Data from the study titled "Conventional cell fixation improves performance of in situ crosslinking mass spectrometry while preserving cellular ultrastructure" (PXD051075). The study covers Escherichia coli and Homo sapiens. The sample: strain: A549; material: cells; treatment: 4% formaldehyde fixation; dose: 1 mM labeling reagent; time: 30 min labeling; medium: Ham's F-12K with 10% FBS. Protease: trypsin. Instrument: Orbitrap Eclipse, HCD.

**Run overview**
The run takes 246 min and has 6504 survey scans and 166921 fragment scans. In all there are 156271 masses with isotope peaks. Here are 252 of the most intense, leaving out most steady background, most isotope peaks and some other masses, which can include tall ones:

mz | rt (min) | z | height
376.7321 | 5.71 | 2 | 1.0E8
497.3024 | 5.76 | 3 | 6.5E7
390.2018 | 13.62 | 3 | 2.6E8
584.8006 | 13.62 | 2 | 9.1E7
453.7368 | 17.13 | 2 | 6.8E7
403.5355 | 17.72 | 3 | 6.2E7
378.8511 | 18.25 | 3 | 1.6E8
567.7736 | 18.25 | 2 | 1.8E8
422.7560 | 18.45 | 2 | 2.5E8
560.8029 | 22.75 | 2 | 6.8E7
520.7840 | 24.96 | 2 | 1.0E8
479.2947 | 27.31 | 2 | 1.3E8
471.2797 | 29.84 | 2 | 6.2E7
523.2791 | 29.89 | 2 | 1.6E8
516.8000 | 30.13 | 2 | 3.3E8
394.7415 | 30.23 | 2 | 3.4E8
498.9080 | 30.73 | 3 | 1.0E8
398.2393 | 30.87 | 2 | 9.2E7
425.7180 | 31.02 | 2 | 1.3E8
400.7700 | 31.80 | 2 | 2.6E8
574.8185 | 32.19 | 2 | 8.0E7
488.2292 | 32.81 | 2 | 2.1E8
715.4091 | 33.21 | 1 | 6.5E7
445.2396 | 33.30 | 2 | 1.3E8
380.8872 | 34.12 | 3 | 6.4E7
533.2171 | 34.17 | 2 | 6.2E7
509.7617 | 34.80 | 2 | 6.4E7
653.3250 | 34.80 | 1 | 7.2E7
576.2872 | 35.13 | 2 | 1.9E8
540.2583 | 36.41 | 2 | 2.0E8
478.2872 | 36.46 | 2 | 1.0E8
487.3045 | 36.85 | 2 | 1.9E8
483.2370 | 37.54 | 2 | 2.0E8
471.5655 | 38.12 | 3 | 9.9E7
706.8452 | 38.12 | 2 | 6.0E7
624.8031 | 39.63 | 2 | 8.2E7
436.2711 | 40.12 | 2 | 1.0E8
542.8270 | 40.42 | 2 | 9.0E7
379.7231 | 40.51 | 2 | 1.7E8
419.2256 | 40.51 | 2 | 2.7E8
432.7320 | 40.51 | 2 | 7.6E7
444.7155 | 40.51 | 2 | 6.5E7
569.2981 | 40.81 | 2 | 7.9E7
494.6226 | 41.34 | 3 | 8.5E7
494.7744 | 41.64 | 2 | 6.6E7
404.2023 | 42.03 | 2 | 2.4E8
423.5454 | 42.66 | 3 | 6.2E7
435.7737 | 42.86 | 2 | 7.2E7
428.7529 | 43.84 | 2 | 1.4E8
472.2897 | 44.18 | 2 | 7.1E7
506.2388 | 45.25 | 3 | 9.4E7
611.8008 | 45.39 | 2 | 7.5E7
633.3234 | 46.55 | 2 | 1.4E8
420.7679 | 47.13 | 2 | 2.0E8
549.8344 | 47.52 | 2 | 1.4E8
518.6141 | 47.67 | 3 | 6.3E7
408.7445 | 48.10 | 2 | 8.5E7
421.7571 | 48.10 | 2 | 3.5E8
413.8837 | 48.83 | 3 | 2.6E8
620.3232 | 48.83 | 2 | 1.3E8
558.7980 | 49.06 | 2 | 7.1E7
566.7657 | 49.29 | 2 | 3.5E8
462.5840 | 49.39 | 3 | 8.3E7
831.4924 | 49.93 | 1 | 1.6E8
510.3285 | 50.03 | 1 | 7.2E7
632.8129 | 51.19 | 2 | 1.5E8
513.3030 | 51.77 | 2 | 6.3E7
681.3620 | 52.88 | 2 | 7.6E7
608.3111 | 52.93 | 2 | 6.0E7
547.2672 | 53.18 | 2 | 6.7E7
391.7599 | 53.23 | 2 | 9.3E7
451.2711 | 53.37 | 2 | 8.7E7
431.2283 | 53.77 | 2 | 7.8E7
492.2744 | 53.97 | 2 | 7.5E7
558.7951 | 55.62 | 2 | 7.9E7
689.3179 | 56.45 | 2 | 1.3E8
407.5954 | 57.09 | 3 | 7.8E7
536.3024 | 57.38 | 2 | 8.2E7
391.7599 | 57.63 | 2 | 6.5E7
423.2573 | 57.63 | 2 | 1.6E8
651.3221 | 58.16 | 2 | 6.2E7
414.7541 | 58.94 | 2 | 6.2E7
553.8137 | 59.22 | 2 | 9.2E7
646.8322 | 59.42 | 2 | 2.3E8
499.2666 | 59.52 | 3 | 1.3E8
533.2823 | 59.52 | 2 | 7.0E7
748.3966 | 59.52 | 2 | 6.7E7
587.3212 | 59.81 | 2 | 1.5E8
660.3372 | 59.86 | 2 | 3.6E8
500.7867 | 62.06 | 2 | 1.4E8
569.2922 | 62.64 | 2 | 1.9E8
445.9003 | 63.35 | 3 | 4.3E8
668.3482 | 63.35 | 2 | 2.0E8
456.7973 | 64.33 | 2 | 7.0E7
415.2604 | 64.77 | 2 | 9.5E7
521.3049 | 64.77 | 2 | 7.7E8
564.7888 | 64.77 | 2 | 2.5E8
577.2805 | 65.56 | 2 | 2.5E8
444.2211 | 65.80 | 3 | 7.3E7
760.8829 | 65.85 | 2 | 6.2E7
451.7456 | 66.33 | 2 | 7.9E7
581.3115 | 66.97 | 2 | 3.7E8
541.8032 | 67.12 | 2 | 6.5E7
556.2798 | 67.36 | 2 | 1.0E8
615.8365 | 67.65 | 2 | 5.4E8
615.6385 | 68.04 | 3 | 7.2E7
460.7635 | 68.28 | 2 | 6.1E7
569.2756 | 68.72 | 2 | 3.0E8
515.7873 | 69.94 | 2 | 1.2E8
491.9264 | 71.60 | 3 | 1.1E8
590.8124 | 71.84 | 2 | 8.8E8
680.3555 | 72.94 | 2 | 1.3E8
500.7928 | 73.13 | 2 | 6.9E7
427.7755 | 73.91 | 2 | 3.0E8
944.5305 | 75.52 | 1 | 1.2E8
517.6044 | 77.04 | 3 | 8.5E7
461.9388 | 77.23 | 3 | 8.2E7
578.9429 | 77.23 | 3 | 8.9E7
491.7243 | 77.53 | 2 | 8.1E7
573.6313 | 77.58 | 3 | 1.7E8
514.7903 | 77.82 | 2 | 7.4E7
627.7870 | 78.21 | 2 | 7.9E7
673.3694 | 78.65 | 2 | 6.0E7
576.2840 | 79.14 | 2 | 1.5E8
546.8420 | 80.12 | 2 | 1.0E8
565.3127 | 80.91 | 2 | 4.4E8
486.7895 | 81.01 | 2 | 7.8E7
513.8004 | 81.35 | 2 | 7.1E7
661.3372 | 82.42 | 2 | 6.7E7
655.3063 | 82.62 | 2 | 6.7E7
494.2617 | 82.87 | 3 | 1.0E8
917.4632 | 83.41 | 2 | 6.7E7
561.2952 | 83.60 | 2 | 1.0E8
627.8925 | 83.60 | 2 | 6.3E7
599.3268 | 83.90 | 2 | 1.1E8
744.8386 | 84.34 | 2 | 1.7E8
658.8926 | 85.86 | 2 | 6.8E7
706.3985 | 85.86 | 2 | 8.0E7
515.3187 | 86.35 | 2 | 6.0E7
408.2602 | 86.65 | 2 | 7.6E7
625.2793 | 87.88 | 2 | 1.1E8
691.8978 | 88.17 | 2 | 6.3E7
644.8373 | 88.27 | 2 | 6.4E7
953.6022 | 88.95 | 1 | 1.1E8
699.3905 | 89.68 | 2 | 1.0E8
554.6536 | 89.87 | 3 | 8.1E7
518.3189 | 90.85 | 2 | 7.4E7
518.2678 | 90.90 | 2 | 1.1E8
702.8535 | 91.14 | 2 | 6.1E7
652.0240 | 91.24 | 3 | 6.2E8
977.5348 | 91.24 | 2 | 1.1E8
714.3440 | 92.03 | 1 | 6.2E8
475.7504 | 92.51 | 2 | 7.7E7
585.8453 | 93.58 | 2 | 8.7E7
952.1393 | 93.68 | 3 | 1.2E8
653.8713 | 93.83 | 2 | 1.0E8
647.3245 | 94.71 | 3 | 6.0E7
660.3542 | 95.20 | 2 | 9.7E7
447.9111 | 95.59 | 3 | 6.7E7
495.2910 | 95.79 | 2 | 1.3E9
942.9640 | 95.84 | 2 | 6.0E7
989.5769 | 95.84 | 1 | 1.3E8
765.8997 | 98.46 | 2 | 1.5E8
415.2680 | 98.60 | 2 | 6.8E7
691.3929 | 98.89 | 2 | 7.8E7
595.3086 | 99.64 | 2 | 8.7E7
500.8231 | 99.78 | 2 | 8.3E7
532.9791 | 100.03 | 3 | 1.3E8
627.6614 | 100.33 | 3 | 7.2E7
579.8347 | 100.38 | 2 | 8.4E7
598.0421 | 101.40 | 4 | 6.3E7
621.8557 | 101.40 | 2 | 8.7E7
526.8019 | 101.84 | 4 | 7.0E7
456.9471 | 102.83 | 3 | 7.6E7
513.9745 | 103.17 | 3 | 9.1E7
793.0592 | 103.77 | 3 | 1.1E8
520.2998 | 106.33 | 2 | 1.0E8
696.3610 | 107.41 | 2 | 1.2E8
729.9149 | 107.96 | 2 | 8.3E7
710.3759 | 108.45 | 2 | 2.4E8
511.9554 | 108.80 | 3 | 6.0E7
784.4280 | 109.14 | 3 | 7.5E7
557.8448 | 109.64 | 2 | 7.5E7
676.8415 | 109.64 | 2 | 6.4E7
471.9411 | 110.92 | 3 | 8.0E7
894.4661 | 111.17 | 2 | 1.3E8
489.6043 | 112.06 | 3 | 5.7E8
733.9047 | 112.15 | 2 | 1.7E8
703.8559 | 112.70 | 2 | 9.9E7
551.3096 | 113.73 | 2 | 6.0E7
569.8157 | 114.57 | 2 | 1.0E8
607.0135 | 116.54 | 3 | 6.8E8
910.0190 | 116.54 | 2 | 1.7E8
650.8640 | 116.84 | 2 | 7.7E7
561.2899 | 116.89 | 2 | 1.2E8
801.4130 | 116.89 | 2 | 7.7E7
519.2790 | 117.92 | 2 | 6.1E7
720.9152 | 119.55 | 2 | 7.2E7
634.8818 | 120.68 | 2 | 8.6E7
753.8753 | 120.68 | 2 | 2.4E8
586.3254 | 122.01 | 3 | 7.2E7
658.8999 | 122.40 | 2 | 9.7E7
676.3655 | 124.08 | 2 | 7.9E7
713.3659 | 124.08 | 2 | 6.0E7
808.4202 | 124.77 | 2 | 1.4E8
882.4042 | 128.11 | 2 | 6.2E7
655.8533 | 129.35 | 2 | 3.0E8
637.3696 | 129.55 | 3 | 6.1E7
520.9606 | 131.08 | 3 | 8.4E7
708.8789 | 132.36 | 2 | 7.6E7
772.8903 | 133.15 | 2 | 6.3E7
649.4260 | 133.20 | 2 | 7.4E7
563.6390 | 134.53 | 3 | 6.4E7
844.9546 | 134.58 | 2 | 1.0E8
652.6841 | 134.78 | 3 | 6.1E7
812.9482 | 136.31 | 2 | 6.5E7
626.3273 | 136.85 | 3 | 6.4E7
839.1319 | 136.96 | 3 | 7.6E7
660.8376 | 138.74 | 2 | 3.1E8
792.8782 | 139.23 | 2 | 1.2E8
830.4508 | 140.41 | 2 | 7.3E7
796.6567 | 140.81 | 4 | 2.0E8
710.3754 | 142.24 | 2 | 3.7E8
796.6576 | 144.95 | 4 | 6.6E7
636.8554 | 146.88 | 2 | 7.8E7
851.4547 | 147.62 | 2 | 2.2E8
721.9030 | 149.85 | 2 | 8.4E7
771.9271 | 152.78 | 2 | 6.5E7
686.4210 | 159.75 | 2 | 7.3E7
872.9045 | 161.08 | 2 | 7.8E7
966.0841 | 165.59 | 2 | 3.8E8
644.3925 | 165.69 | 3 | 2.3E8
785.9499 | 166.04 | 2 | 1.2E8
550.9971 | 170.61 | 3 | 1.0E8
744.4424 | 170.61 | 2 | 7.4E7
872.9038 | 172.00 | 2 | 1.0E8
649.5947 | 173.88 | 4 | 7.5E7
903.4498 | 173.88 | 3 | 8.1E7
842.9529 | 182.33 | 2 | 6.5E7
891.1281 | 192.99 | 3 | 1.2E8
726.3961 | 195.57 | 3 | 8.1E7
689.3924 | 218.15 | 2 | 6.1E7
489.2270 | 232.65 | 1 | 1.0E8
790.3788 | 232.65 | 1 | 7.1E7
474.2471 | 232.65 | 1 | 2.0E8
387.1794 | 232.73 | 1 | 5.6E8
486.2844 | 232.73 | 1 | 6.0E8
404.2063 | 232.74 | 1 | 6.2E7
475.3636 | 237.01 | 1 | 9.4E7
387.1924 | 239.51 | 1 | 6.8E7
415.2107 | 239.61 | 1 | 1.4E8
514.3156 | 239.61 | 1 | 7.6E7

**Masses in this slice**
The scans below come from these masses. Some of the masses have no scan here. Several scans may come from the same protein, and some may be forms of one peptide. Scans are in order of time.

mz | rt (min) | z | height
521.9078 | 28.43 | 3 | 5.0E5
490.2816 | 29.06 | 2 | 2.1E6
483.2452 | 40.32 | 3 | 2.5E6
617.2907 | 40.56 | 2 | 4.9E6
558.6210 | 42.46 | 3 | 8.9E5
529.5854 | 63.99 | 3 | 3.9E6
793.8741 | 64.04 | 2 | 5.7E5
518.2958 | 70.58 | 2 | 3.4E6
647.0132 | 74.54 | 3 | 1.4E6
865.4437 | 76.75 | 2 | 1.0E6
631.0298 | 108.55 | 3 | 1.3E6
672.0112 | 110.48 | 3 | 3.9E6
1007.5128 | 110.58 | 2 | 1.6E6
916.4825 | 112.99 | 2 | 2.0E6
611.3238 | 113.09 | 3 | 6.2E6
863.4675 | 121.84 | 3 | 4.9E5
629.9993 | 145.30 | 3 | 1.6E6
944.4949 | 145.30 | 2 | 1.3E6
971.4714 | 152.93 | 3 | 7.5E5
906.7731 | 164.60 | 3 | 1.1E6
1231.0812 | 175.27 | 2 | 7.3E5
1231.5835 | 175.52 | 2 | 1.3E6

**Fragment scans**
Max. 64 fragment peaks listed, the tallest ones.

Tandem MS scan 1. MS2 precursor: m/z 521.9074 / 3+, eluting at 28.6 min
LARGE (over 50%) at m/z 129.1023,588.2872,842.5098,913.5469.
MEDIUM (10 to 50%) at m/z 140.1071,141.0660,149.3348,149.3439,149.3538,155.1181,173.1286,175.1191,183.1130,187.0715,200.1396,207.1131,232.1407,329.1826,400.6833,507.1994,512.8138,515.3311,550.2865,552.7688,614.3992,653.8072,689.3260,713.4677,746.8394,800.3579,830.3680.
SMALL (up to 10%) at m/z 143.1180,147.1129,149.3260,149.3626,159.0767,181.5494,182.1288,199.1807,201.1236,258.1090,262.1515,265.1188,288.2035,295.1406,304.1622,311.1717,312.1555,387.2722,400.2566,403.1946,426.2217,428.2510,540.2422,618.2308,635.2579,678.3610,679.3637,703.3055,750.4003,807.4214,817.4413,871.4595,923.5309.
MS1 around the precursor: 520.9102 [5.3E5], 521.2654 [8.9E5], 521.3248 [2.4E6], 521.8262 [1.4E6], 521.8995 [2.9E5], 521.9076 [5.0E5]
Annotated peaks:
* 159.0767 = a2
* 175.1191 = y1
* 187.0715 = b2
* 258.1090 = b3
* 304.1622 = y2
* 403.1946 = y6++
* 552.7688 = y8++
* 588.2872 = y9++
* 653.8072 = y10++
* 689.3260 = y11++
* 746.8394 = y12++
Suggested sequence: ADAMAK(prop)DRSEEER (prob. 90%)

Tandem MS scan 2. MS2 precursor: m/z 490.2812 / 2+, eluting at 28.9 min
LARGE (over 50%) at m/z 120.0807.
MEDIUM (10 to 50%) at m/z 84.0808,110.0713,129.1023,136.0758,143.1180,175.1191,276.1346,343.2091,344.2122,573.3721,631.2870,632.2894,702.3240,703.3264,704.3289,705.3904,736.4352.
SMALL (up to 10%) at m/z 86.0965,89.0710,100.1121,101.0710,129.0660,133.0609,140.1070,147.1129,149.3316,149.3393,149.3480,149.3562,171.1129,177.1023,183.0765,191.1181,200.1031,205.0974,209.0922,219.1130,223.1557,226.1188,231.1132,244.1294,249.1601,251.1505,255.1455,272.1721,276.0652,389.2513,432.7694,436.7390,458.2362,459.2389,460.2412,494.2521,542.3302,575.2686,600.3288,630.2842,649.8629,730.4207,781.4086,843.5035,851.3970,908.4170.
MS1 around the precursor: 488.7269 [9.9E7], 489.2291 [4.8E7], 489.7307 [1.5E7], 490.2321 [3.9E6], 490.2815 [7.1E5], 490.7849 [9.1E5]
Annotated peaks:
* 84.0808 = Imm-K-NH3
* 86.0965 = Imm-L/I
* 136.0758 = Imm-Y
* 175.1191 = y1
* 226.1188 = b2-H2O
* 244.1294 = b2
* 389.2513 = y3
* 432.7694 = y6++
* 573.3721 = y4
* 736.4352 = y5
Suggested sequence: DKYK(prop)TLR (prob. 40%)

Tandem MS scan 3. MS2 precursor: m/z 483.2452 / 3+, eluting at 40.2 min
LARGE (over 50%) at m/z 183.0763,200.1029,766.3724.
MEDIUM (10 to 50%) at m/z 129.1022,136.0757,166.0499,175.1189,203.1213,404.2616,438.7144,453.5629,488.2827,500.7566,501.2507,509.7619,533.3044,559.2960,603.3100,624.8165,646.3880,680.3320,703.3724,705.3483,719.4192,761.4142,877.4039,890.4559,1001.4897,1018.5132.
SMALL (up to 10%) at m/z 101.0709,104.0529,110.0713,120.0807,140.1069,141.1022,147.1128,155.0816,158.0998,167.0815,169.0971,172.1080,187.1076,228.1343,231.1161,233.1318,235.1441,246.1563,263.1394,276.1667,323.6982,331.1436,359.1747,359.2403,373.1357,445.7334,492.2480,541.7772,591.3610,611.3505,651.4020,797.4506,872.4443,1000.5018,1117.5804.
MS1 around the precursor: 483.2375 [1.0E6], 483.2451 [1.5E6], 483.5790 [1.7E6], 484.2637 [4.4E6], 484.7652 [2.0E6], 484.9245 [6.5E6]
Annotated peaks:
* 101.0709 = Imm-Q
* 104.0529 = Imm-M
* 172.1080 = a2
* 175.1189 = y1
* 183.0763 = b2-NH3
* 200.1029 = b2
* 203.1213 = int MV-CO
* 228.1343 = int VQ
* 231.1161 = int MV
* 276.1667 = y2
* 323.6982 = y5++
* 331.1436 = b3
* 359.1747 = int QMV
* 373.1357 = int QED
* 404.2616 = y3
* 445.7334 = y7++
* 500.7566 = y8-H2O++
* 501.2507 = y8-NH3++
* 509.7619 = y8++
* 533.3044 = y4
* 559.2960 = y9++
* 624.8165 = y10++
* 646.3880 = y5
* 680.3320 = y11-NH3++
* 761.4142 = y6
* 872.4443 = y7-H2O
* 890.4559 = y7
* 1000.5018 = y8-H2O
* 1001.4897 = y8-NH3
* 1018.5132 = y8
* 1117.5804 = y9
Suggested sequence: AQMVQEDLEKTR (prob. 99%)

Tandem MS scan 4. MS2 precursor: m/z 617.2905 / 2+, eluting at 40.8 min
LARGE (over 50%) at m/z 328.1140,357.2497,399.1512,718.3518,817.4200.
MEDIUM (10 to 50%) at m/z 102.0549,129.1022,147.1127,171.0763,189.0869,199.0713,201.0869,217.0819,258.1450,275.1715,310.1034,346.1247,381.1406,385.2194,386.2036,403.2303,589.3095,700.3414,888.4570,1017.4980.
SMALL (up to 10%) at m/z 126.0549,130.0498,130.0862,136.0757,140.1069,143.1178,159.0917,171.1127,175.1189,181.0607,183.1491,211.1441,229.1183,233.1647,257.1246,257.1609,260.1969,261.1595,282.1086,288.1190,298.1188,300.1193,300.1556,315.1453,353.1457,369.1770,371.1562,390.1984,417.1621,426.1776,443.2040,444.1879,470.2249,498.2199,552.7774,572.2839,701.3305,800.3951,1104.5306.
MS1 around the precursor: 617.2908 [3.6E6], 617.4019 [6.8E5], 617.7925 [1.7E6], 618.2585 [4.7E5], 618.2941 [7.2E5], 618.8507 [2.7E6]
Annotated peaks:
* 102.0549 = a1
* 129.1022 = y1-H2O
* 130.0862 = y1-NH3
* 143.1178 = int AV-CO
* 147.1127 = y1
* 159.0917 = Imm-W
* 171.1127 = int AV
* 189.0869 = a2
* 199.0713 = b2-H2O
* 201.0869 = int EA
* 217.0819 = b2
* 229.1183 = int VE
* 257.1246 = int QQ
* 257.1609 = y2-H2O
* 258.1450 = y2-NH3
* 275.1715 = y2
* 288.1190 = int SEA
* 300.1556 = int EAV
* 315.1453 = int WQ
* 328.1140 = b3-H2O
* 346.1247 = b3
* 385.2194 = y3-H2O
* 386.2036 = y3-NH3
* 399.1512 = b4-H2O
* 403.2303 = y3
* 417.1621 = b4
* 426.1776 = int EWQ-H2O
* 443.2040 = int WQQ
* 444.1879 = int EWQ
* 498.2199 = b5-H2O
* 572.2839 = y4-NH3
* 589.3095 = y4
* 700.3414 = y5-H2O
* 701.3305 = y5-NH3
* 718.3518 = y5
* 800.3951 = y6-NH3
* 817.4200 = y6
* 888.4570 = y7
* 1017.4980 = y8
* 1104.5306 = y9
Suggested sequence: ESEAVEWQQK (prob. 99%)

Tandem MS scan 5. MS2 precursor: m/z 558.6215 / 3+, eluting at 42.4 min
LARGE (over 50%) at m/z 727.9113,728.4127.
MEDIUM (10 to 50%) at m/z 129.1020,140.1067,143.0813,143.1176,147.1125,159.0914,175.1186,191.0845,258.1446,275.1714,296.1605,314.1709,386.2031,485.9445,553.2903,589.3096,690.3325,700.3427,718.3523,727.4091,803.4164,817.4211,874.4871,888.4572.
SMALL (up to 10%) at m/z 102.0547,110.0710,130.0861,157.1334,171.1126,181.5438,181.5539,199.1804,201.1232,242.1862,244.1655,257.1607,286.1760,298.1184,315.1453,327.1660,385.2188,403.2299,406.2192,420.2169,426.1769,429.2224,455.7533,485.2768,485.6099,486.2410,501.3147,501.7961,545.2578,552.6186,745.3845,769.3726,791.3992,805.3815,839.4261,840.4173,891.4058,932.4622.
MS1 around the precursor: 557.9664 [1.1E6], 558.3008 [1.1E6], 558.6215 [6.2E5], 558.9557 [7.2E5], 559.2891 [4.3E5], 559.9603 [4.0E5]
Compared with scan 4, the neutral mass is about 440.28 Da heavier. The peaks in common include scan 4's y1, y2, y3, y4, y5, y6 and y7.
Annotated peaks:
* 102.0547 = Imm-E
* 129.1020 = y1-H2O
* 130.0861 = y1-NH3
* 147.1125 = y1
* 159.0914 = Imm-W
* 257.1607 = y2-H2O
* 258.1446 = y2-NH3
* 275.1714 = y2
* 296.1605 = b2-NH3
* 385.2188 = y3-H2O
* 386.2031 = y3-NH3
* 403.2299 = y3
* 420.2169 = b7-H2O++
* 429.2224 = b7++
* 552.6186 = precursor-H2O+++
* 589.3096 = y4
* 700.3427 = b11++
* 718.3523 = y5
* 769.3726 = b6-NH3
* 817.4211 = y6
* 839.4261 = b7-H2O
* 840.4173 = b7-NH3
* 888.4572 = y7
Suggested sequence: QK(prop)KESEAVEWQQK (prob. 80%)

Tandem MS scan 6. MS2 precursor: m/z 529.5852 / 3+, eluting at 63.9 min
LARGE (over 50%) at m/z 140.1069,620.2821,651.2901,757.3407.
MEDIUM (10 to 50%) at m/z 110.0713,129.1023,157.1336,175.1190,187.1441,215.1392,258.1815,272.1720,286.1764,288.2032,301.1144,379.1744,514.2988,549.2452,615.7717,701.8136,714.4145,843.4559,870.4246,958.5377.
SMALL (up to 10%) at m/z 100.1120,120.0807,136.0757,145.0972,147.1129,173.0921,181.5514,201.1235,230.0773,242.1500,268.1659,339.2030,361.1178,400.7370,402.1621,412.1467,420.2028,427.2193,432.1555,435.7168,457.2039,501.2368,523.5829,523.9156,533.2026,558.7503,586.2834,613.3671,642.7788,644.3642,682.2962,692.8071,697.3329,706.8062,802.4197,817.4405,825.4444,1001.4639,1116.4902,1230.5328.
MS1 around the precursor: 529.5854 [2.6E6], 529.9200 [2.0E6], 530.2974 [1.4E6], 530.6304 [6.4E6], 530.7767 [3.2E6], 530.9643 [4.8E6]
Annotated peaks:
* 110.0713 = Imm-H
* 145.0972 = int TA-CO
* 157.1336 = a1
* 173.0921 = int TA
* 175.1190 = y1
* 230.0773 = int ND
* 258.1815 = a2
* 268.1659 = b2-H2O
* 286.1764 = b2
* 301.1144 = int AND
* 339.2030 = b3-H2O
* 361.1178 = int NDM
* 379.1744 = y6++
* 402.1621 = int TAND
* 420.2028 = y3
* 432.1555 = int ANDM
* 435.7168 = y7++
* 501.2368 = y8++
* 523.5829 = precursor-H2O+++
* 523.9156 = precursor-NH3+++
* 549.2452 = y4
* 558.7503 = y9++
* 586.2834 = b5
* 615.7717 = y10++
* 620.2821 = y5
* 642.7788 = y11-NH3++
* 651.2901 = y11++
* 692.8071 = y12-H2O++
* 701.8136 = y12++
* 757.3407 = y6
* 870.4246 = y7
* 1001.4639 = y8
* 1116.4902 = y9
* 1230.5328 = y10
Suggested sequence: K(prop)TANDMIHAENMR (prob. 90%)

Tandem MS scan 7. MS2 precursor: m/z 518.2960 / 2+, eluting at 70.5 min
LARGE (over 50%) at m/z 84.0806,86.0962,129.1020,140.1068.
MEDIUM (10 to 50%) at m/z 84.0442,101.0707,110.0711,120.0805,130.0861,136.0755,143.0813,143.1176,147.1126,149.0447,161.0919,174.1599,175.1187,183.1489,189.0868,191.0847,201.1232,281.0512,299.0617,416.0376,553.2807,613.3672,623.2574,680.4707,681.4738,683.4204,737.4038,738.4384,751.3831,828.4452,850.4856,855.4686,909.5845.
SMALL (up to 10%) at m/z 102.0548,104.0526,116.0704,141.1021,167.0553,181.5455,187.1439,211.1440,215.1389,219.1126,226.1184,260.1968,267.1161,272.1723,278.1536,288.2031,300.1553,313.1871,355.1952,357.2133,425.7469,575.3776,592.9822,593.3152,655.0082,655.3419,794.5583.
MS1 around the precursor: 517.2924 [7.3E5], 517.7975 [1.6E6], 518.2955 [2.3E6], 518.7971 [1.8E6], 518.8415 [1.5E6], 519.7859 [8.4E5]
Annotated peaks: none
Suggested sequence: no confident match

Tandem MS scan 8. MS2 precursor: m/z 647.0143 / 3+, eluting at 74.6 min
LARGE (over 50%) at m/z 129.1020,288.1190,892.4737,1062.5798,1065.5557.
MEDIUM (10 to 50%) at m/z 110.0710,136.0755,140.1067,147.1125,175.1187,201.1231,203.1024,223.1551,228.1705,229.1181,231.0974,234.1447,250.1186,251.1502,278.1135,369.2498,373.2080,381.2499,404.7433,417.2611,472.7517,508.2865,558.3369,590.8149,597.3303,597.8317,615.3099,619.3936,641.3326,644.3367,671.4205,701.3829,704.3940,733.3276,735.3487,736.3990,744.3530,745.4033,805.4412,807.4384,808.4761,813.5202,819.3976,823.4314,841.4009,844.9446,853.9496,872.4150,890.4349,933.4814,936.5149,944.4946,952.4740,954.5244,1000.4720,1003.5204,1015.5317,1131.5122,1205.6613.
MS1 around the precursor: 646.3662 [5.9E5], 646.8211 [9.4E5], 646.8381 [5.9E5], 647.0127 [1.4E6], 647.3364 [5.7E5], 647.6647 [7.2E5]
Annotated peaks:
* 110.0710 = Imm-H
* 129.1020 = y1-H2O
* 147.1125 = y1
* 223.1551 = a2
* 231.0974 = y4-NH3++
* 234.1447 = y2
* 251.1502 = b2
* 369.2498 = int LK(prop)A
* 373.2080 = int ALTS
* 417.2611 = b3-H2O
* 619.3936 = b5
* 641.3326 = precursor-NH3+++
* 819.3976 = y7
* 844.9446 = y15++
* 872.4150 = y8-H2O
* 890.4349 = y8
* 892.4737 = y16-H2O++
* 936.5149 = b8
* 1003.5204 = y9
Suggested sequence: HLK(prop)ALTSELANARDESK (prob. 40%)

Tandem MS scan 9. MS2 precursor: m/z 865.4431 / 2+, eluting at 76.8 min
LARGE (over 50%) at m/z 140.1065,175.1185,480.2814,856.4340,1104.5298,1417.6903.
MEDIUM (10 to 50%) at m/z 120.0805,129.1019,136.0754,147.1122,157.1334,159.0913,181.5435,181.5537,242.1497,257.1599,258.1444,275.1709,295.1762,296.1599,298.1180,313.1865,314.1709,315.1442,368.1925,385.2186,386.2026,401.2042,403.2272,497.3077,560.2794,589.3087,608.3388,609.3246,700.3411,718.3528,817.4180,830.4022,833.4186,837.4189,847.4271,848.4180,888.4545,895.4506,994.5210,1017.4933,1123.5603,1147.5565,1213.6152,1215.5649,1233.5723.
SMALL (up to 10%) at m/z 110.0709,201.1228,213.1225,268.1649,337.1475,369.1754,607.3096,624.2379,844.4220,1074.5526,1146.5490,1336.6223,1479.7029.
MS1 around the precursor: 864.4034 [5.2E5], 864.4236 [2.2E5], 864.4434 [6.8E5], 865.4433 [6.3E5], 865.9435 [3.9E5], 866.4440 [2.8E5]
Relative to scan 4, this peptide measures about 496.31 Da heavier. Shared peaks include that scan's y2, y3, y4, y5, y6, y7, y8 and y9.
Annotated peaks:
* 129.1019 = y1-H2O
* 147.1122 = y1
* 159.0913 = Imm-W
* 257.1599 = y2-H2O
* 258.1444 = y2-NH3
* 275.1709 = y2
* 295.1762 = b2-H2O
* 296.1599 = b2-NH3
* 313.1865 = b2
* 314.1709 = int K(prop)E
* 315.1442 = int WQ
* 385.2186 = y3-H2O
* 386.2026 = y3-NH3
* 401.2042 = int K(prop)ES
* 403.2272 = y3
* 480.2814 = b3-NH3
* 497.3077 = b3
* 589.3087 = y4
* 608.3388 = b4-H2O
* 609.3246 = b4-NH3
* 700.3411 = y5-H2O
* 718.3528 = y5
* 817.4180 = y6
* 856.4340 = precursor-H2O++
* 888.4545 = y7
* 895.4506 = b7-H2O
* 994.5210 = b8-H2O
* 1017.4933 = y8
* 1104.5298 = y9
* 1123.5603 = b9-H2O
* 1215.5649 = y10-H2O
* 1233.5723 = y10
* 1417.6903 = y11
Suggested sequence: QK(prop)K(prop)ESEAVEWQQK (prob. 90%)

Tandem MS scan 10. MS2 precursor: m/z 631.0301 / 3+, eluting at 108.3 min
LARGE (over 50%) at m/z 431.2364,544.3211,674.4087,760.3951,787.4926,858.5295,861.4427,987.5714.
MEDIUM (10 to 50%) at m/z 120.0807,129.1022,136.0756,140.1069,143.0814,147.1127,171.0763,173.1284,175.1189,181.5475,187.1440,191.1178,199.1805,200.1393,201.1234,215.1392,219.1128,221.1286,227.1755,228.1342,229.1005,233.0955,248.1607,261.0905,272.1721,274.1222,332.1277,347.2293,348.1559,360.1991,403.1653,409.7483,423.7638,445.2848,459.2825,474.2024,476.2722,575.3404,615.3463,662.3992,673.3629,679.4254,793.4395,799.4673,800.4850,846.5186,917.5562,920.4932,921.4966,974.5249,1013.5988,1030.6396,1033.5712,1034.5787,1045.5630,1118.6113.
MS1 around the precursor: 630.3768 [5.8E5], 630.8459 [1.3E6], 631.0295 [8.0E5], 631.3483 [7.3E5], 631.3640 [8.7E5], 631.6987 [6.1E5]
Annotated peaks:
* 175.1189 = y1
* 200.1393 = a2
* 228.1342 = b2
* 360.1991 = y3
* 423.7638 = b6++
* 431.2364 = y4
* 459.2825 = b7++
* 544.3211 = y5
* 615.3463 = y11++
* 662.3992 = b5
* 673.3629 = y6
* 760.3951 = y7
* 846.5186 = b6
* 861.4427 = y8
* 917.5562 = b7
* 974.5249 = y9
* 1030.6396 = b8
* 1045.5630 = y10
Suggested sequence: VQK(prop)HLK(prop)ALTSELANAR (prob. 90%)

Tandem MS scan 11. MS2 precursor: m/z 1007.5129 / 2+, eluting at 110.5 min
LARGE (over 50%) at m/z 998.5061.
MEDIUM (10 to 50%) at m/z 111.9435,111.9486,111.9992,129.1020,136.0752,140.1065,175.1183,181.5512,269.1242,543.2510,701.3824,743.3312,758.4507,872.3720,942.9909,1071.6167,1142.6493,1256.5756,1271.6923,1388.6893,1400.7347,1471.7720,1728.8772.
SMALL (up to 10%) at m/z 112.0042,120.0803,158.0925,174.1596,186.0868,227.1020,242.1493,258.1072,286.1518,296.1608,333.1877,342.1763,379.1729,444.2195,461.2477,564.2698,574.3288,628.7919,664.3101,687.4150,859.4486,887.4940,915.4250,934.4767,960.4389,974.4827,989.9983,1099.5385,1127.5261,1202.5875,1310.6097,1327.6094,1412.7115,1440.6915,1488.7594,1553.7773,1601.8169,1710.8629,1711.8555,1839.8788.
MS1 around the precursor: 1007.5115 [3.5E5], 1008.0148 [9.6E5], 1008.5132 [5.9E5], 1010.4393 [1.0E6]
Annotated peaks:
* 158.0925 = y1-NH3
* 175.1183 = y1
* 242.1493 = int LQ
* 258.1072 = int QE
* 269.1242 = b2-NH3
* 286.1518 = b2
* 333.1877 = y3
* 444.2195 = y4-NH3
* 461.2477 = y4
* 543.2510 = b4
* 564.2698 = b9++
* 574.3288 = y5
* 628.7919 = b10++
* 664.3101 = b11++
* 687.4150 = y6
* 743.3312 = b6
* 758.4507 = y7
* 872.3720 = b7
* 887.4940 = y8
* 934.4767 = y16-NH3++
* 942.9909 = y16++
* 998.5061 = precursor-H2O++
* 1071.6167 = y9
* 1099.5385 = a9
* 1127.5261 = b9
* 1142.6493 = y10
* 1256.5756 = b10
* 1271.6923 = y11
* 1327.6094 = b11
* 1400.7347 = y12
* 1440.6915 = b12
* 1471.7720 = y13
* 1553.7773 = b13
* 1710.8629 = y15-H2O
* 1711.8555 = y15-NH3
* 1728.8772 = y15
Suggested sequence: ERQEAEEAK(prop)EALLQASR (prob. 90%)

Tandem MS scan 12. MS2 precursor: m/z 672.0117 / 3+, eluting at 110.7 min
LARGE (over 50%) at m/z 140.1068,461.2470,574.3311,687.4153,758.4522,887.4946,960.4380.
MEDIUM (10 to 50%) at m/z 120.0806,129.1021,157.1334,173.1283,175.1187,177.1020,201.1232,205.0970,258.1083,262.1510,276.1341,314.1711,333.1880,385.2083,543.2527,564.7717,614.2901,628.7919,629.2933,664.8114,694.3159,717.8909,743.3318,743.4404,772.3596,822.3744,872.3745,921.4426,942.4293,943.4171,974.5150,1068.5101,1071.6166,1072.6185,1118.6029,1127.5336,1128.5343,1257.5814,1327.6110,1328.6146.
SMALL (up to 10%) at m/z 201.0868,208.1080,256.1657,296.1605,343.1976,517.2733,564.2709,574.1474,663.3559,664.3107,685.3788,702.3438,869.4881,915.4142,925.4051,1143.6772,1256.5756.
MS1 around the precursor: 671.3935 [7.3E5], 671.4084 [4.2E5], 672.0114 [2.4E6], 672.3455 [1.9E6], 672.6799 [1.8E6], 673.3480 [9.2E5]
Same neutral mass as scan 11, in a different charge state and at about the same time. Recurring here: that scan's y1, y3, y4, y5, y6, y7, y8 and y9.
Annotated peaks:
* 175.1187 = y1
* 201.0868 = int EA
* 256.1657 = int AK(prop)
* 258.1083 = int QE
* 262.1510 = y2
* 296.1605 = int K(prop)E-H2O
* 314.1711 = int K(prop)E
* 333.1880 = y3
* 385.2083 = int EAK(prop)
* 461.2470 = y4
* 543.2527 = b4
* 564.2709 = b9++
* 574.3311 = y5
* 614.2901 = b5
* 628.7919 = b10++
* 664.3107 = b11++
* 664.8114 = b11++ isotope
* 687.4153 = y6
* 743.3318 = b6
* 758.4522 = y7
* 869.4881 = y8-H2O
* 872.3745 = b7
* 887.4946 = y8
* 915.4142 = a8
* 925.4051 = b8-H2O
* 943.4171 = b8
* 1071.6166 = y9
* 1072.6185 = y9 isotope
* 1127.5336 = b9
* 1128.5343 = b9 isotope
* 1256.5756 = b10
* 1257.5814 = b10 isotope
* 1327.6110 = b11
* 1328.6146 = b11 isotope
Suggested sequence: ERQEAEEAK(prop)EALLQASR (prob. 90%)

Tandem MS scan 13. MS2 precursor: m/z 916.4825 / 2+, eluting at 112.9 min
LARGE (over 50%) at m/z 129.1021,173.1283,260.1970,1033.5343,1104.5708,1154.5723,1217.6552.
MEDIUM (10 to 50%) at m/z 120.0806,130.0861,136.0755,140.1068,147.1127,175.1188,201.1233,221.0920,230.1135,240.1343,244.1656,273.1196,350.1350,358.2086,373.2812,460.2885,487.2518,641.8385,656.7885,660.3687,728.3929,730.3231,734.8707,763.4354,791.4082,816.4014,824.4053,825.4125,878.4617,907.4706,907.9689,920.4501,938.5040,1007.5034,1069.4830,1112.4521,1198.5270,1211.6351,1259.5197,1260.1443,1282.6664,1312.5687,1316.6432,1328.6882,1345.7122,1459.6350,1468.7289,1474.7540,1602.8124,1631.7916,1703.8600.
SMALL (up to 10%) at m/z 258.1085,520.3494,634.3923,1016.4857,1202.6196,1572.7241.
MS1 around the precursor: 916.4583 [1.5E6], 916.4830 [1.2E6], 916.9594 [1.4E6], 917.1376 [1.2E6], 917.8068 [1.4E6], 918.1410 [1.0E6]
Annotated peaks:
* 175.1188 = y1
* 358.2086 = b3
* 460.2885 = y4
* 487.2518 = b4
* 660.3687 = y6
* 728.3929 = b6
* 734.8707 = b13-NH3++
* 791.4082 = y7
* 907.4706 = precursor-H2O++
* 907.9689 = precursor-NH3++
* 920.4501 = y8
* 1033.5343 = y9
* 1104.5708 = y10
* 1217.6552 = y11
* 1328.6882 = y12-NH3
* 1345.7122 = y12
* 1468.7289 = b13-NH3
* 1474.7540 = y13
* 1602.8124 = y14
* 1703.8600 = y15
Suggested sequence: KTQEQLALEMAELTAR (prob. 99%)
Further peaks fit a co-eluting peptide: SIYGEKFEDENFILK (2+), giving y1 147.1127, b2 201.1233, y2 260.1970, y3 373.2812, y4 520.3494, y5 634.3923, y6 763.4354, b7 825.4125, y7 878.4617, y8 1007.5034, b9 1069.4830, y9 1154.5723, b10 1198.5270, y10 1282.6664, b11 1312.5687, b12 1459.6350, b13 1572.7241, y13 1631.7916

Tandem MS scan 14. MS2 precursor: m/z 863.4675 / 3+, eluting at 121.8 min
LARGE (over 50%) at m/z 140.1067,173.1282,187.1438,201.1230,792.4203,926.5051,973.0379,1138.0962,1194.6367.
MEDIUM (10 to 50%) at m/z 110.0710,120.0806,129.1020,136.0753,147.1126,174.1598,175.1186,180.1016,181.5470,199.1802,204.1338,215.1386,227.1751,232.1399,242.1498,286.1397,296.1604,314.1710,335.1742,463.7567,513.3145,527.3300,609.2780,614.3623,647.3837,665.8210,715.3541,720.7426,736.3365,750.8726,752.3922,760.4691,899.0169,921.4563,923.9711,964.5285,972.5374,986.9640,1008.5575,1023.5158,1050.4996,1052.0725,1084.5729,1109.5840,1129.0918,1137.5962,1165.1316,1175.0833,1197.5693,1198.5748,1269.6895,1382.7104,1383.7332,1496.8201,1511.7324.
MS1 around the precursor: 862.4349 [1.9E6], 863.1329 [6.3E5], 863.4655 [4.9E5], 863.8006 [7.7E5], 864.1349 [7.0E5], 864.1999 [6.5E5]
Annotated peaks:
* 110.0710 = Imm-H
* 173.1282 = a2
* 175.1186 = y1
* 187.1438 = int TL-CO
* 199.1802 = int LL-CO
* 201.1230 = b2
* 215.1386 = int TL
* 227.1751 = int LL
* 232.1399 = y2
* 286.1397 = int LGD
* 463.7567 = y9++
* 527.3300 = y5
* 614.3623 = y6
* 926.5051 = y9
* 964.5285 = y18-NH3++
* 973.0379 = y18++
* 1008.5575 = y19++
* 1052.0725 = y20++
* 1084.5729 = y11
* 1109.5840 = y21++
* 1129.0918 = y22-H2O++
* 1138.0962 = y22++
* 1194.6367 = y23++
* 1269.6895 = y12
* 1383.7332 = y13
* 1496.8201 = y14
Suggested sequence: SLLGDSAPTLHLNK(cam)GTPSQSPVVGR (prob. 75%)

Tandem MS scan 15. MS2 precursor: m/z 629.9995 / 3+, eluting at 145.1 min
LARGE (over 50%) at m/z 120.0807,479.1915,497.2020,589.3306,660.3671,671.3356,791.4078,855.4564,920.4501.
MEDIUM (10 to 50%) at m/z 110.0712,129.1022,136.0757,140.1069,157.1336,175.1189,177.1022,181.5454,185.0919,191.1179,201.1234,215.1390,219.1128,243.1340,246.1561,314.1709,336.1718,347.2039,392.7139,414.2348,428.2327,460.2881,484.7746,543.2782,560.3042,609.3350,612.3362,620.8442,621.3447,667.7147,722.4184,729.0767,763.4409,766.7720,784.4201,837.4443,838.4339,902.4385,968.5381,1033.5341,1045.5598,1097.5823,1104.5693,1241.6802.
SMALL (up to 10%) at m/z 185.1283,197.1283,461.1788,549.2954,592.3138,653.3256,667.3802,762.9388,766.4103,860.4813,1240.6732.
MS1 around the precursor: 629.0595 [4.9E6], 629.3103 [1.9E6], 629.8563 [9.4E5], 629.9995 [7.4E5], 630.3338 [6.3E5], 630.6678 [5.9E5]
Compared with scan 13, the neutral mass is about 56.03 Da heavier. Recurring here: scan 13's y1, y4, y6, y7, y8, y9 and y10. Shifted by that mass: scan 13's b3 to 414.2348, b4 to 543.2782, b6 to 784.4201.
Annotated peaks:
* 157.1336 = a1
* 175.1189 = y1
* 185.1283 = b1
* 197.1283 = int LT-H2O
* 215.1390 = int LT
* 243.1340 = int LE
* 246.1561 = y2
* 314.1709 = int ALE
* 336.1718 = b5++
* 347.2039 = y3
* 392.7139 = b6++
* 414.2348 = b3
* 428.2327 = b7++
* 460.2881 = y4
* 484.7746 = b8++
* 543.2782 = b4
* 549.2954 = b9++
* 589.3306 = y5
* 609.3350 = y11++
* 653.3256 = b5-H2O
* 660.3671 = y6
* 671.3356 = b5
* 766.4103 = b6-H2O
* 784.4201 = b6
* 791.4078 = y7
* 837.4443 = b7-H2O
* 838.4339 = b7-NH3
* 855.4564 = b7
* 902.4385 = y8-H2O
* 920.4501 = y8
* 968.5381 = b8
* 1033.5341 = y9
* 1097.5823 = b9
* 1104.5693 = y10
Suggested sequence: (prop)-KTQEQLALEMAELTAR (prob. 85%)

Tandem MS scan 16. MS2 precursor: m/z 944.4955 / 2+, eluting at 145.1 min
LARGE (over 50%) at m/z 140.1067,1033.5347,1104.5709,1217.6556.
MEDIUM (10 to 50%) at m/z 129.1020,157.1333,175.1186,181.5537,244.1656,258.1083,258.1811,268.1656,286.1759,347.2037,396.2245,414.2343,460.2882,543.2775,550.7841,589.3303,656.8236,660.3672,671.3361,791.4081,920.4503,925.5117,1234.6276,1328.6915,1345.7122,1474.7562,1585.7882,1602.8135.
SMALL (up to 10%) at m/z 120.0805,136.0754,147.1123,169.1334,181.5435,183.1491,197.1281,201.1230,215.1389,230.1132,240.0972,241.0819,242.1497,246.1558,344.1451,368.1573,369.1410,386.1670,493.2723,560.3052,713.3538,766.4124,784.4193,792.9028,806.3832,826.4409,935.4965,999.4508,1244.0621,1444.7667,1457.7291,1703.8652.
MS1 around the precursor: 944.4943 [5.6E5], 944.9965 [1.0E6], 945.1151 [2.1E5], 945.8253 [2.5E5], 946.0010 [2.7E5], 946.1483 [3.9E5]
Same neutral mass as scan 15, at another charge and at about the same time. A modification may sit on another residue here, which would move the fragments between the two sites. Recurring here: scan 15's y3, y4, y5, y6, y7, y8, y9 and y10.
Annotated peaks:
* 157.1333 = a1
* 175.1186 = y1
* 197.1281 = int LT-H2O
* 215.1389 = int LT
* 230.1132 = int TQ
* 240.0972 = int QE-H2O
* 242.1497 = int QL
* 246.1558 = y2
* 258.1083 = int QE
* 258.1811 = a2
* 268.1656 = b2-H2O
* 286.1759 = b2
* 347.2037 = y3
* 368.1573 = int QEQ-H2O
* 386.1670 = int QEQ
* 396.2245 = b3-H2O
* 414.2343 = b3
* 460.2882 = y4
* 543.2775 = b4
* 589.3303 = y5
* 660.3672 = y6
* 671.3361 = b5
* 766.4124 = b6-H2O
* 784.4193 = b6
* 791.4081 = y7
* 792.9028 = y14-H2O++
* 920.4503 = y8
* 935.4965 = precursor-H2O++
* 1033.5347 = y9
* 1104.5709 = y10
* 1217.6556 = y11
* 1328.6915 = y12-NH3
* 1345.7122 = y12
* 1457.7291 = y13-NH3
* 1474.7562 = y13
* 1585.7882 = y14-NH3
* 1602.8135 = y14
* 1703.8652 = y15
Suggested sequence: K(prop)TQEQLALEMAELTAR (prob. 85%)

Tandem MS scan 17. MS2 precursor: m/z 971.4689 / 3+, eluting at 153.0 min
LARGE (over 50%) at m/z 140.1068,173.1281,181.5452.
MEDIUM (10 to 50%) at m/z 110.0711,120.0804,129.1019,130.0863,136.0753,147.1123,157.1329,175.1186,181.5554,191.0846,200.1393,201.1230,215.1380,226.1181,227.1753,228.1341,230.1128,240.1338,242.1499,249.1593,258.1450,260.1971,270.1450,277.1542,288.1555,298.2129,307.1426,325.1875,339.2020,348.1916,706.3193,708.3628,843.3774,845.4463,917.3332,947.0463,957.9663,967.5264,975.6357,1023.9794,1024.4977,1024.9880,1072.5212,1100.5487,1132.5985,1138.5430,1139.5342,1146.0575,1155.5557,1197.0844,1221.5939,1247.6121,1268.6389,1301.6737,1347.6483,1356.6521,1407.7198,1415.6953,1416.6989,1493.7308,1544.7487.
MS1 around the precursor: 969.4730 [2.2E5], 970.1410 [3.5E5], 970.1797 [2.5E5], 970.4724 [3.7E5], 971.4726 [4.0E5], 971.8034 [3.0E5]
Annotated peaks:
* 110.0711 = Imm-H
* 120.0804 = Imm-F
* 129.1019 = y1-H2O
* 130.0863 = y1-NH3
* 147.1123 = y1
* 173.1281 = a2
* 201.1230 = b2
* 270.1450 = b3-H2O
* 288.1555 = b3
* 307.1426 = y2
* 706.3193 = y6
* 708.3628 = y11++
* 843.3774 = y7
* 957.9663 = y15++
* 1072.5212 = y17++
* 1146.0575 = y18++
* 1155.5557 = y9
* 1268.6389 = y10
* 1415.6953 = y11
* 1416.6989 = y11 isotope
* 1544.7487 = y12
Suggested sequence: SISMTTFTQQEIEFLQK(prop)HGNEVC(cam)K via the M+1 peak (prob. 90%)

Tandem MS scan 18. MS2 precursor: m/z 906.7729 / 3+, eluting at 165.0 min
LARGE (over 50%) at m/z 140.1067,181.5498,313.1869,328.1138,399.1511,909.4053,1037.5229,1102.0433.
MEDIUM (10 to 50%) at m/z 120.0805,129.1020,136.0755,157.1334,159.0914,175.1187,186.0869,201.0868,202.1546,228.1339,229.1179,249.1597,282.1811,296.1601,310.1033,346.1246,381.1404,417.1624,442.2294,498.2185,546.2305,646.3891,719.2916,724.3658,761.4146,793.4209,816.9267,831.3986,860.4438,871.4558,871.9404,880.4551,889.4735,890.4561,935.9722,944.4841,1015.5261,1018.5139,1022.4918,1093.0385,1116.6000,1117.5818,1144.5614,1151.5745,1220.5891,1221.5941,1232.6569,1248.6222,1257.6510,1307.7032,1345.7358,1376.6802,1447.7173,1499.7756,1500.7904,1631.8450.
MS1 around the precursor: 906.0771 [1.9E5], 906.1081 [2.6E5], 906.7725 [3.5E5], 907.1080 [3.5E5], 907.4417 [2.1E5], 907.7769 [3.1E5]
Relative to scan 3, this peptide measures about 1270.58 Da heavier. Recurring here: that scan's y1, y5, y6, y7, y8 and y9.
Annotated peaks:
* 159.0914 = Imm-W
* 175.1187 = y1
* 201.0868 = int EA
* 228.1339 = int VQ
* 229.1179 = int VE
* 313.1869 = int QK(prop)
* 328.1138 = b3-H2O
* 346.1246 = b3
* 399.1511 = b4-H2O
* 417.1624 = b4
* 498.2185 = b5-H2O
* 646.3891 = y5
* 724.3658 = y12++
* 761.4146 = y6
* 871.4558 = y14-H2O++
* 871.9404 = y14-NH3++
* 880.4551 = y14++
* 890.4561 = y7
* 935.9722 = y15-NH3++
* 944.4841 = y15++
* 1018.5139 = y8
* 1037.5229 = y16++
* 1093.0385 = y17-H2O++
* 1102.0433 = y17++
* 1117.5818 = y9
* 1151.5745 = y18++
* 1248.6222 = y10
* 1376.6802 = y11
* 1447.7173 = y12
* 1631.8450 = y13
Suggested sequence: ESEAVEWQQK(prop)AQMVQEDLEKTR (prob. 90%)

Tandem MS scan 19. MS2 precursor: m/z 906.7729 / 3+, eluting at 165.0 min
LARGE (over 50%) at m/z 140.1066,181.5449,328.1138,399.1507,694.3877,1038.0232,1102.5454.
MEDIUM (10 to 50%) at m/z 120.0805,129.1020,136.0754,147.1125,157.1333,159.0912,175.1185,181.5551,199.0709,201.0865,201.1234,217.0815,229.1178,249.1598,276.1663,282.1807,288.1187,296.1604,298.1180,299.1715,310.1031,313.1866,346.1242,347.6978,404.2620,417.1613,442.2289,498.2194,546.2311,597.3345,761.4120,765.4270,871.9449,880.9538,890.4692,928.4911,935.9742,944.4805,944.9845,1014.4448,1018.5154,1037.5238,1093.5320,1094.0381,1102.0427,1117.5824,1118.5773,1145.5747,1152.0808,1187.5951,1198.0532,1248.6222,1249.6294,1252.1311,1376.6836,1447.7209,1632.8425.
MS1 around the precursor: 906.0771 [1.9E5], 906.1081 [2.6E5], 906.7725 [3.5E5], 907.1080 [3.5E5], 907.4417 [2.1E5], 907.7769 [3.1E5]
Same precursor as scan 18 and at about the same time. Shared peaks include that scan's y8, y9, y10, y11, y12, y15++, y16++ and y17++.
Annotated peaks:
* 159.0912 = Imm-W
* 175.1185 = y1
* 199.0709 = b2-H2O
* 217.0815 = b2
* 276.1663 = y2
* 288.1187 = int SEA
* 328.1138 = b3-H2O
* 346.1242 = b3
* 399.1507 = b4-H2O
* 404.2620 = y3
* 417.1613 = b4
* 498.2194 = b5-H2O
* 761.4120 = y6
* 871.9449 = y14-NH3++
* 935.9742 = y15-NH3++
* 944.4805 = y15++
* 944.9845 = y15++ isotope
* 1018.5154 = y8
* 1037.5238 = y16++
* 1093.5320 = y17-NH3++
* 1094.0381 = y17-NH3++ isotope
* 1102.0427 = y17++
* 1117.5824 = y9
* 1118.5773 = y9 isotope
* 1248.6222 = y10
* 1249.6294 = y10 isotope
* 1376.6836 = y11
* 1447.7209 = y12
Suggested sequence: ESEAVEWQQK(prop)AQMVQEDLEKTR (prob. 90%)

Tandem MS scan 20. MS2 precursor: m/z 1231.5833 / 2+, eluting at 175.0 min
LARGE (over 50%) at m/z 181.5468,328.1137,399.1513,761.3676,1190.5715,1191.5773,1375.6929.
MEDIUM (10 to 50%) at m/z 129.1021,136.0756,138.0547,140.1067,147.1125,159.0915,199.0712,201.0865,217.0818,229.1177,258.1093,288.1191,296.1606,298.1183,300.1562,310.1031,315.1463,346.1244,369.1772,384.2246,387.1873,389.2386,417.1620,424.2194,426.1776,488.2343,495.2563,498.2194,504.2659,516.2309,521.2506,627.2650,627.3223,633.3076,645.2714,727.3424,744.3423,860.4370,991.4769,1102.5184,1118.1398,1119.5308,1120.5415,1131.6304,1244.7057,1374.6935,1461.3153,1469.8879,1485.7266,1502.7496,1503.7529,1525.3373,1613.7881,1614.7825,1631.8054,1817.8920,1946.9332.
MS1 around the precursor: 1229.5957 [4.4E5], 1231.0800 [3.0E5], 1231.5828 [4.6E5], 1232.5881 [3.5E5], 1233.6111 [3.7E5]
Annotated peaks:
* 129.1021 = y1-H2O
* 147.1125 = y1
* 159.0915 = Imm-W
* 199.0712 = b2-H2O
* 201.0865 = int EA
* 217.0818 = b2
* 229.1177 = int VE
* 258.1093 = int QE
* 288.1191 = int SEA
* 300.1562 = int EAV
* 315.1463 = int WQ
* 328.1137 = b3-H2O
* 346.1244 = b3
* 384.2246 = int QK(prop)A
* 387.1873 = int SEAV
* 389.2386 = y3
* 399.1513 = b4-H2O
* 417.1620 = b4
* 488.2343 = a5
* 498.2194 = b5-H2O
* 504.2659 = y4
* 516.2309 = b5
* 627.2650 = b6-H2O
* 627.3223 = int WQQK(prop)
* 633.3076 = y5
* 645.2714 = b6
* 744.3423 = y6-NH3
* 761.3676 = y6
* 860.4370 = y7
* 991.4769 = y8
* 1119.5308 = y9
* 1120.5415 = y9 isotope
* 1190.5715 = y10
* 1191.5773 = y10 isotope
* 1374.6935 = y11
* 1375.6929 = y11 isotope
* 1485.7266 = y12-NH3
* 1502.7496 = y12
* 1503.7529 = y12 isotope
* 1613.7881 = y13-NH3
* 1614.7825 = y13-NH3 isotope
Suggested sequence: ESEAVEWQQK(prop)AQMVQEDLEK via the M+1 peak (prob. 80%)

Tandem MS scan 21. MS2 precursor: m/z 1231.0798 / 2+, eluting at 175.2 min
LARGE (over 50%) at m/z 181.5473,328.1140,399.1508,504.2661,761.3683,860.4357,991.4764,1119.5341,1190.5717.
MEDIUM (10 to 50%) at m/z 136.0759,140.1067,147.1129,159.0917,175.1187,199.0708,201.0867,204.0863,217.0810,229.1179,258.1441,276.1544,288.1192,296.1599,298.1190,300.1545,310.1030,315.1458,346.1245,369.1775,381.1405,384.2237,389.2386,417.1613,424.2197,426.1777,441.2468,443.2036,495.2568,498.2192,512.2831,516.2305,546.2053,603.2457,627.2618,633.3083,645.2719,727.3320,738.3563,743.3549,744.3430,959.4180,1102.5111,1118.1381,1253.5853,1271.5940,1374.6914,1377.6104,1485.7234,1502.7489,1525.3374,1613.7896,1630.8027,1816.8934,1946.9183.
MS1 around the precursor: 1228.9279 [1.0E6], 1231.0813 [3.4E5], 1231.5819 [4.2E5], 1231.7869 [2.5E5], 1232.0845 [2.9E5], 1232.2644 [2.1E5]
Compared with scan 18, the neutral mass is about 257.15 Da lighter. Shared peaks include scan 18's b3 and b4. Shifted by that mass: that scan's y5 to 389.2386 (y3 here), y6 to 504.2661 (y4 here), y7 to 633.3083 (y5 here), y8 to 761.3683 (y6 here), y9 to 860.4357 (y7 here).
Annotated peaks:
* 147.1129 = y1
* 159.0917 = Imm-W
* 199.0708 = b2-H2O
* 201.0867 = int EA
* 217.0810 = b2
* 229.1179 = int VE
* 258.1441 = y2-H2O
* 276.1544 = y2
* 288.1192 = int SEA
* 300.1545 = int EAV
* 315.1458 = int WQ
* 328.1140 = b3-H2O
* 346.1245 = b3
* 384.2237 = int QK(prop)A
* 389.2386 = y3
* 399.1508 = b4-H2O
* 417.1613 = b4
* 441.2468 = int QQK(prop)
* 443.2036 = int WQQ
* 498.2192 = b5-H2O
* 504.2661 = y4
* 512.2831 = int QQK(prop)A
* 516.2305 = b5
* 627.2618 = b6-H2O
* 633.3083 = y5
* 645.2719 = b6
* 727.3320 = b12-NH3++
* 743.3549 = y6-H2O
* 744.3430 = y6-NH3
* 761.3683 = y6
* 860.4357 = y7
* 959.4180 = b8
* 991.4764 = y8
* 1102.5111 = y9-NH3
* 1119.5341 = y9
* 1190.5717 = y10
* 1253.5853 = b10-H2O
* 1271.5940 = b10
* 1374.6914 = y11
* 1485.7234 = y12-NH3
* 1502.7489 = y12
* 1613.7896 = y13-NH3
* 1630.8027 = y13
* 1816.8934 = y14
Suggested sequence: ESEAVEWQQK(prop)AQMVQEDLEK (prob. 90%)

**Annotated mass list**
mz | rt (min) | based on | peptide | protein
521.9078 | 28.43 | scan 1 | ADAMAK(prop)DRSEEER | MSN
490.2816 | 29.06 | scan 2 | DKYK(prop)TLR (only a guess) | MSN (or a close relative), if the peptide is right
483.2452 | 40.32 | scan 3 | AQMVQEDLEKTR | MSN
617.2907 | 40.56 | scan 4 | ESEAVEWQQK | MSN
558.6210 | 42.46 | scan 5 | QK(prop)KESEAVEWQQK (uncertain) | MSN, if the peptide is right
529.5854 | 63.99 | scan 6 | K(prop)TANDMIHAENMR | MSN
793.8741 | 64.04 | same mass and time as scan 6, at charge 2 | K(prop)TANDMIHAENMR | MSN
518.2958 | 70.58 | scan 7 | no label | -
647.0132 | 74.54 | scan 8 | HLK(prop)ALTSELANARDESK (only a guess) | MSN, if the peptide is right
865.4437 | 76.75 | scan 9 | QK(prop)K(prop)ESEAVEWQQK | MSN
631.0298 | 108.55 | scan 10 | VQK(prop)HLK(prop)ALTSELANAR | MSN
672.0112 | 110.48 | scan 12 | ERQEAEEAK(prop)EALLQASR | MSN
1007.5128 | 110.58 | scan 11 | ERQEAEEAK(prop)EALLQASR | MSN
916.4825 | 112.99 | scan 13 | KTQEQLALEMAELTAR | MSN
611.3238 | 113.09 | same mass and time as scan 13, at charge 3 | KTQEQLALEMAELTAR | MSN
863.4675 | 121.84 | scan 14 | SLLGDSAPTLHLNK(cam)GTPSQSPVVGR (uncertain) | AGFG1, if the peptide is right
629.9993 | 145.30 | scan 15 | (prop)-KTQEQLALEMAELTAR | MSN
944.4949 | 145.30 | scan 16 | K(prop)TQEQLALEMAELTAR | MSN
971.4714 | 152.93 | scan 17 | SISMTTFTQQEIEFLQK(prop)HGNEVC(cam)K via the M+1 peak | AGFG1
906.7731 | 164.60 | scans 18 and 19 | ESEAVEWQQK(prop)AQMVQEDLEKTR | MSN
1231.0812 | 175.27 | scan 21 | ESEAVEWQQK(prop)AQMVQEDLEK | MSN
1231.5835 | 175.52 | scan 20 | ESEAVEWQQK(prop)AQMVQEDLEK via the M+1 peak (uncertain) | MSN, if the peptide is right

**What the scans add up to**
- Scans 1, 3, 4, 6, 9, 10, 11, 12, 13, 15, 16, 18, 19 and 21: 10 peptides of Moesin (MSN, P26038). These scans cover residues 392-408, 412-427, 436-460, 496-508, 518-533 and 538-550 of its 577 residues. Scans 2, 5, 8 and 20 may belong here too.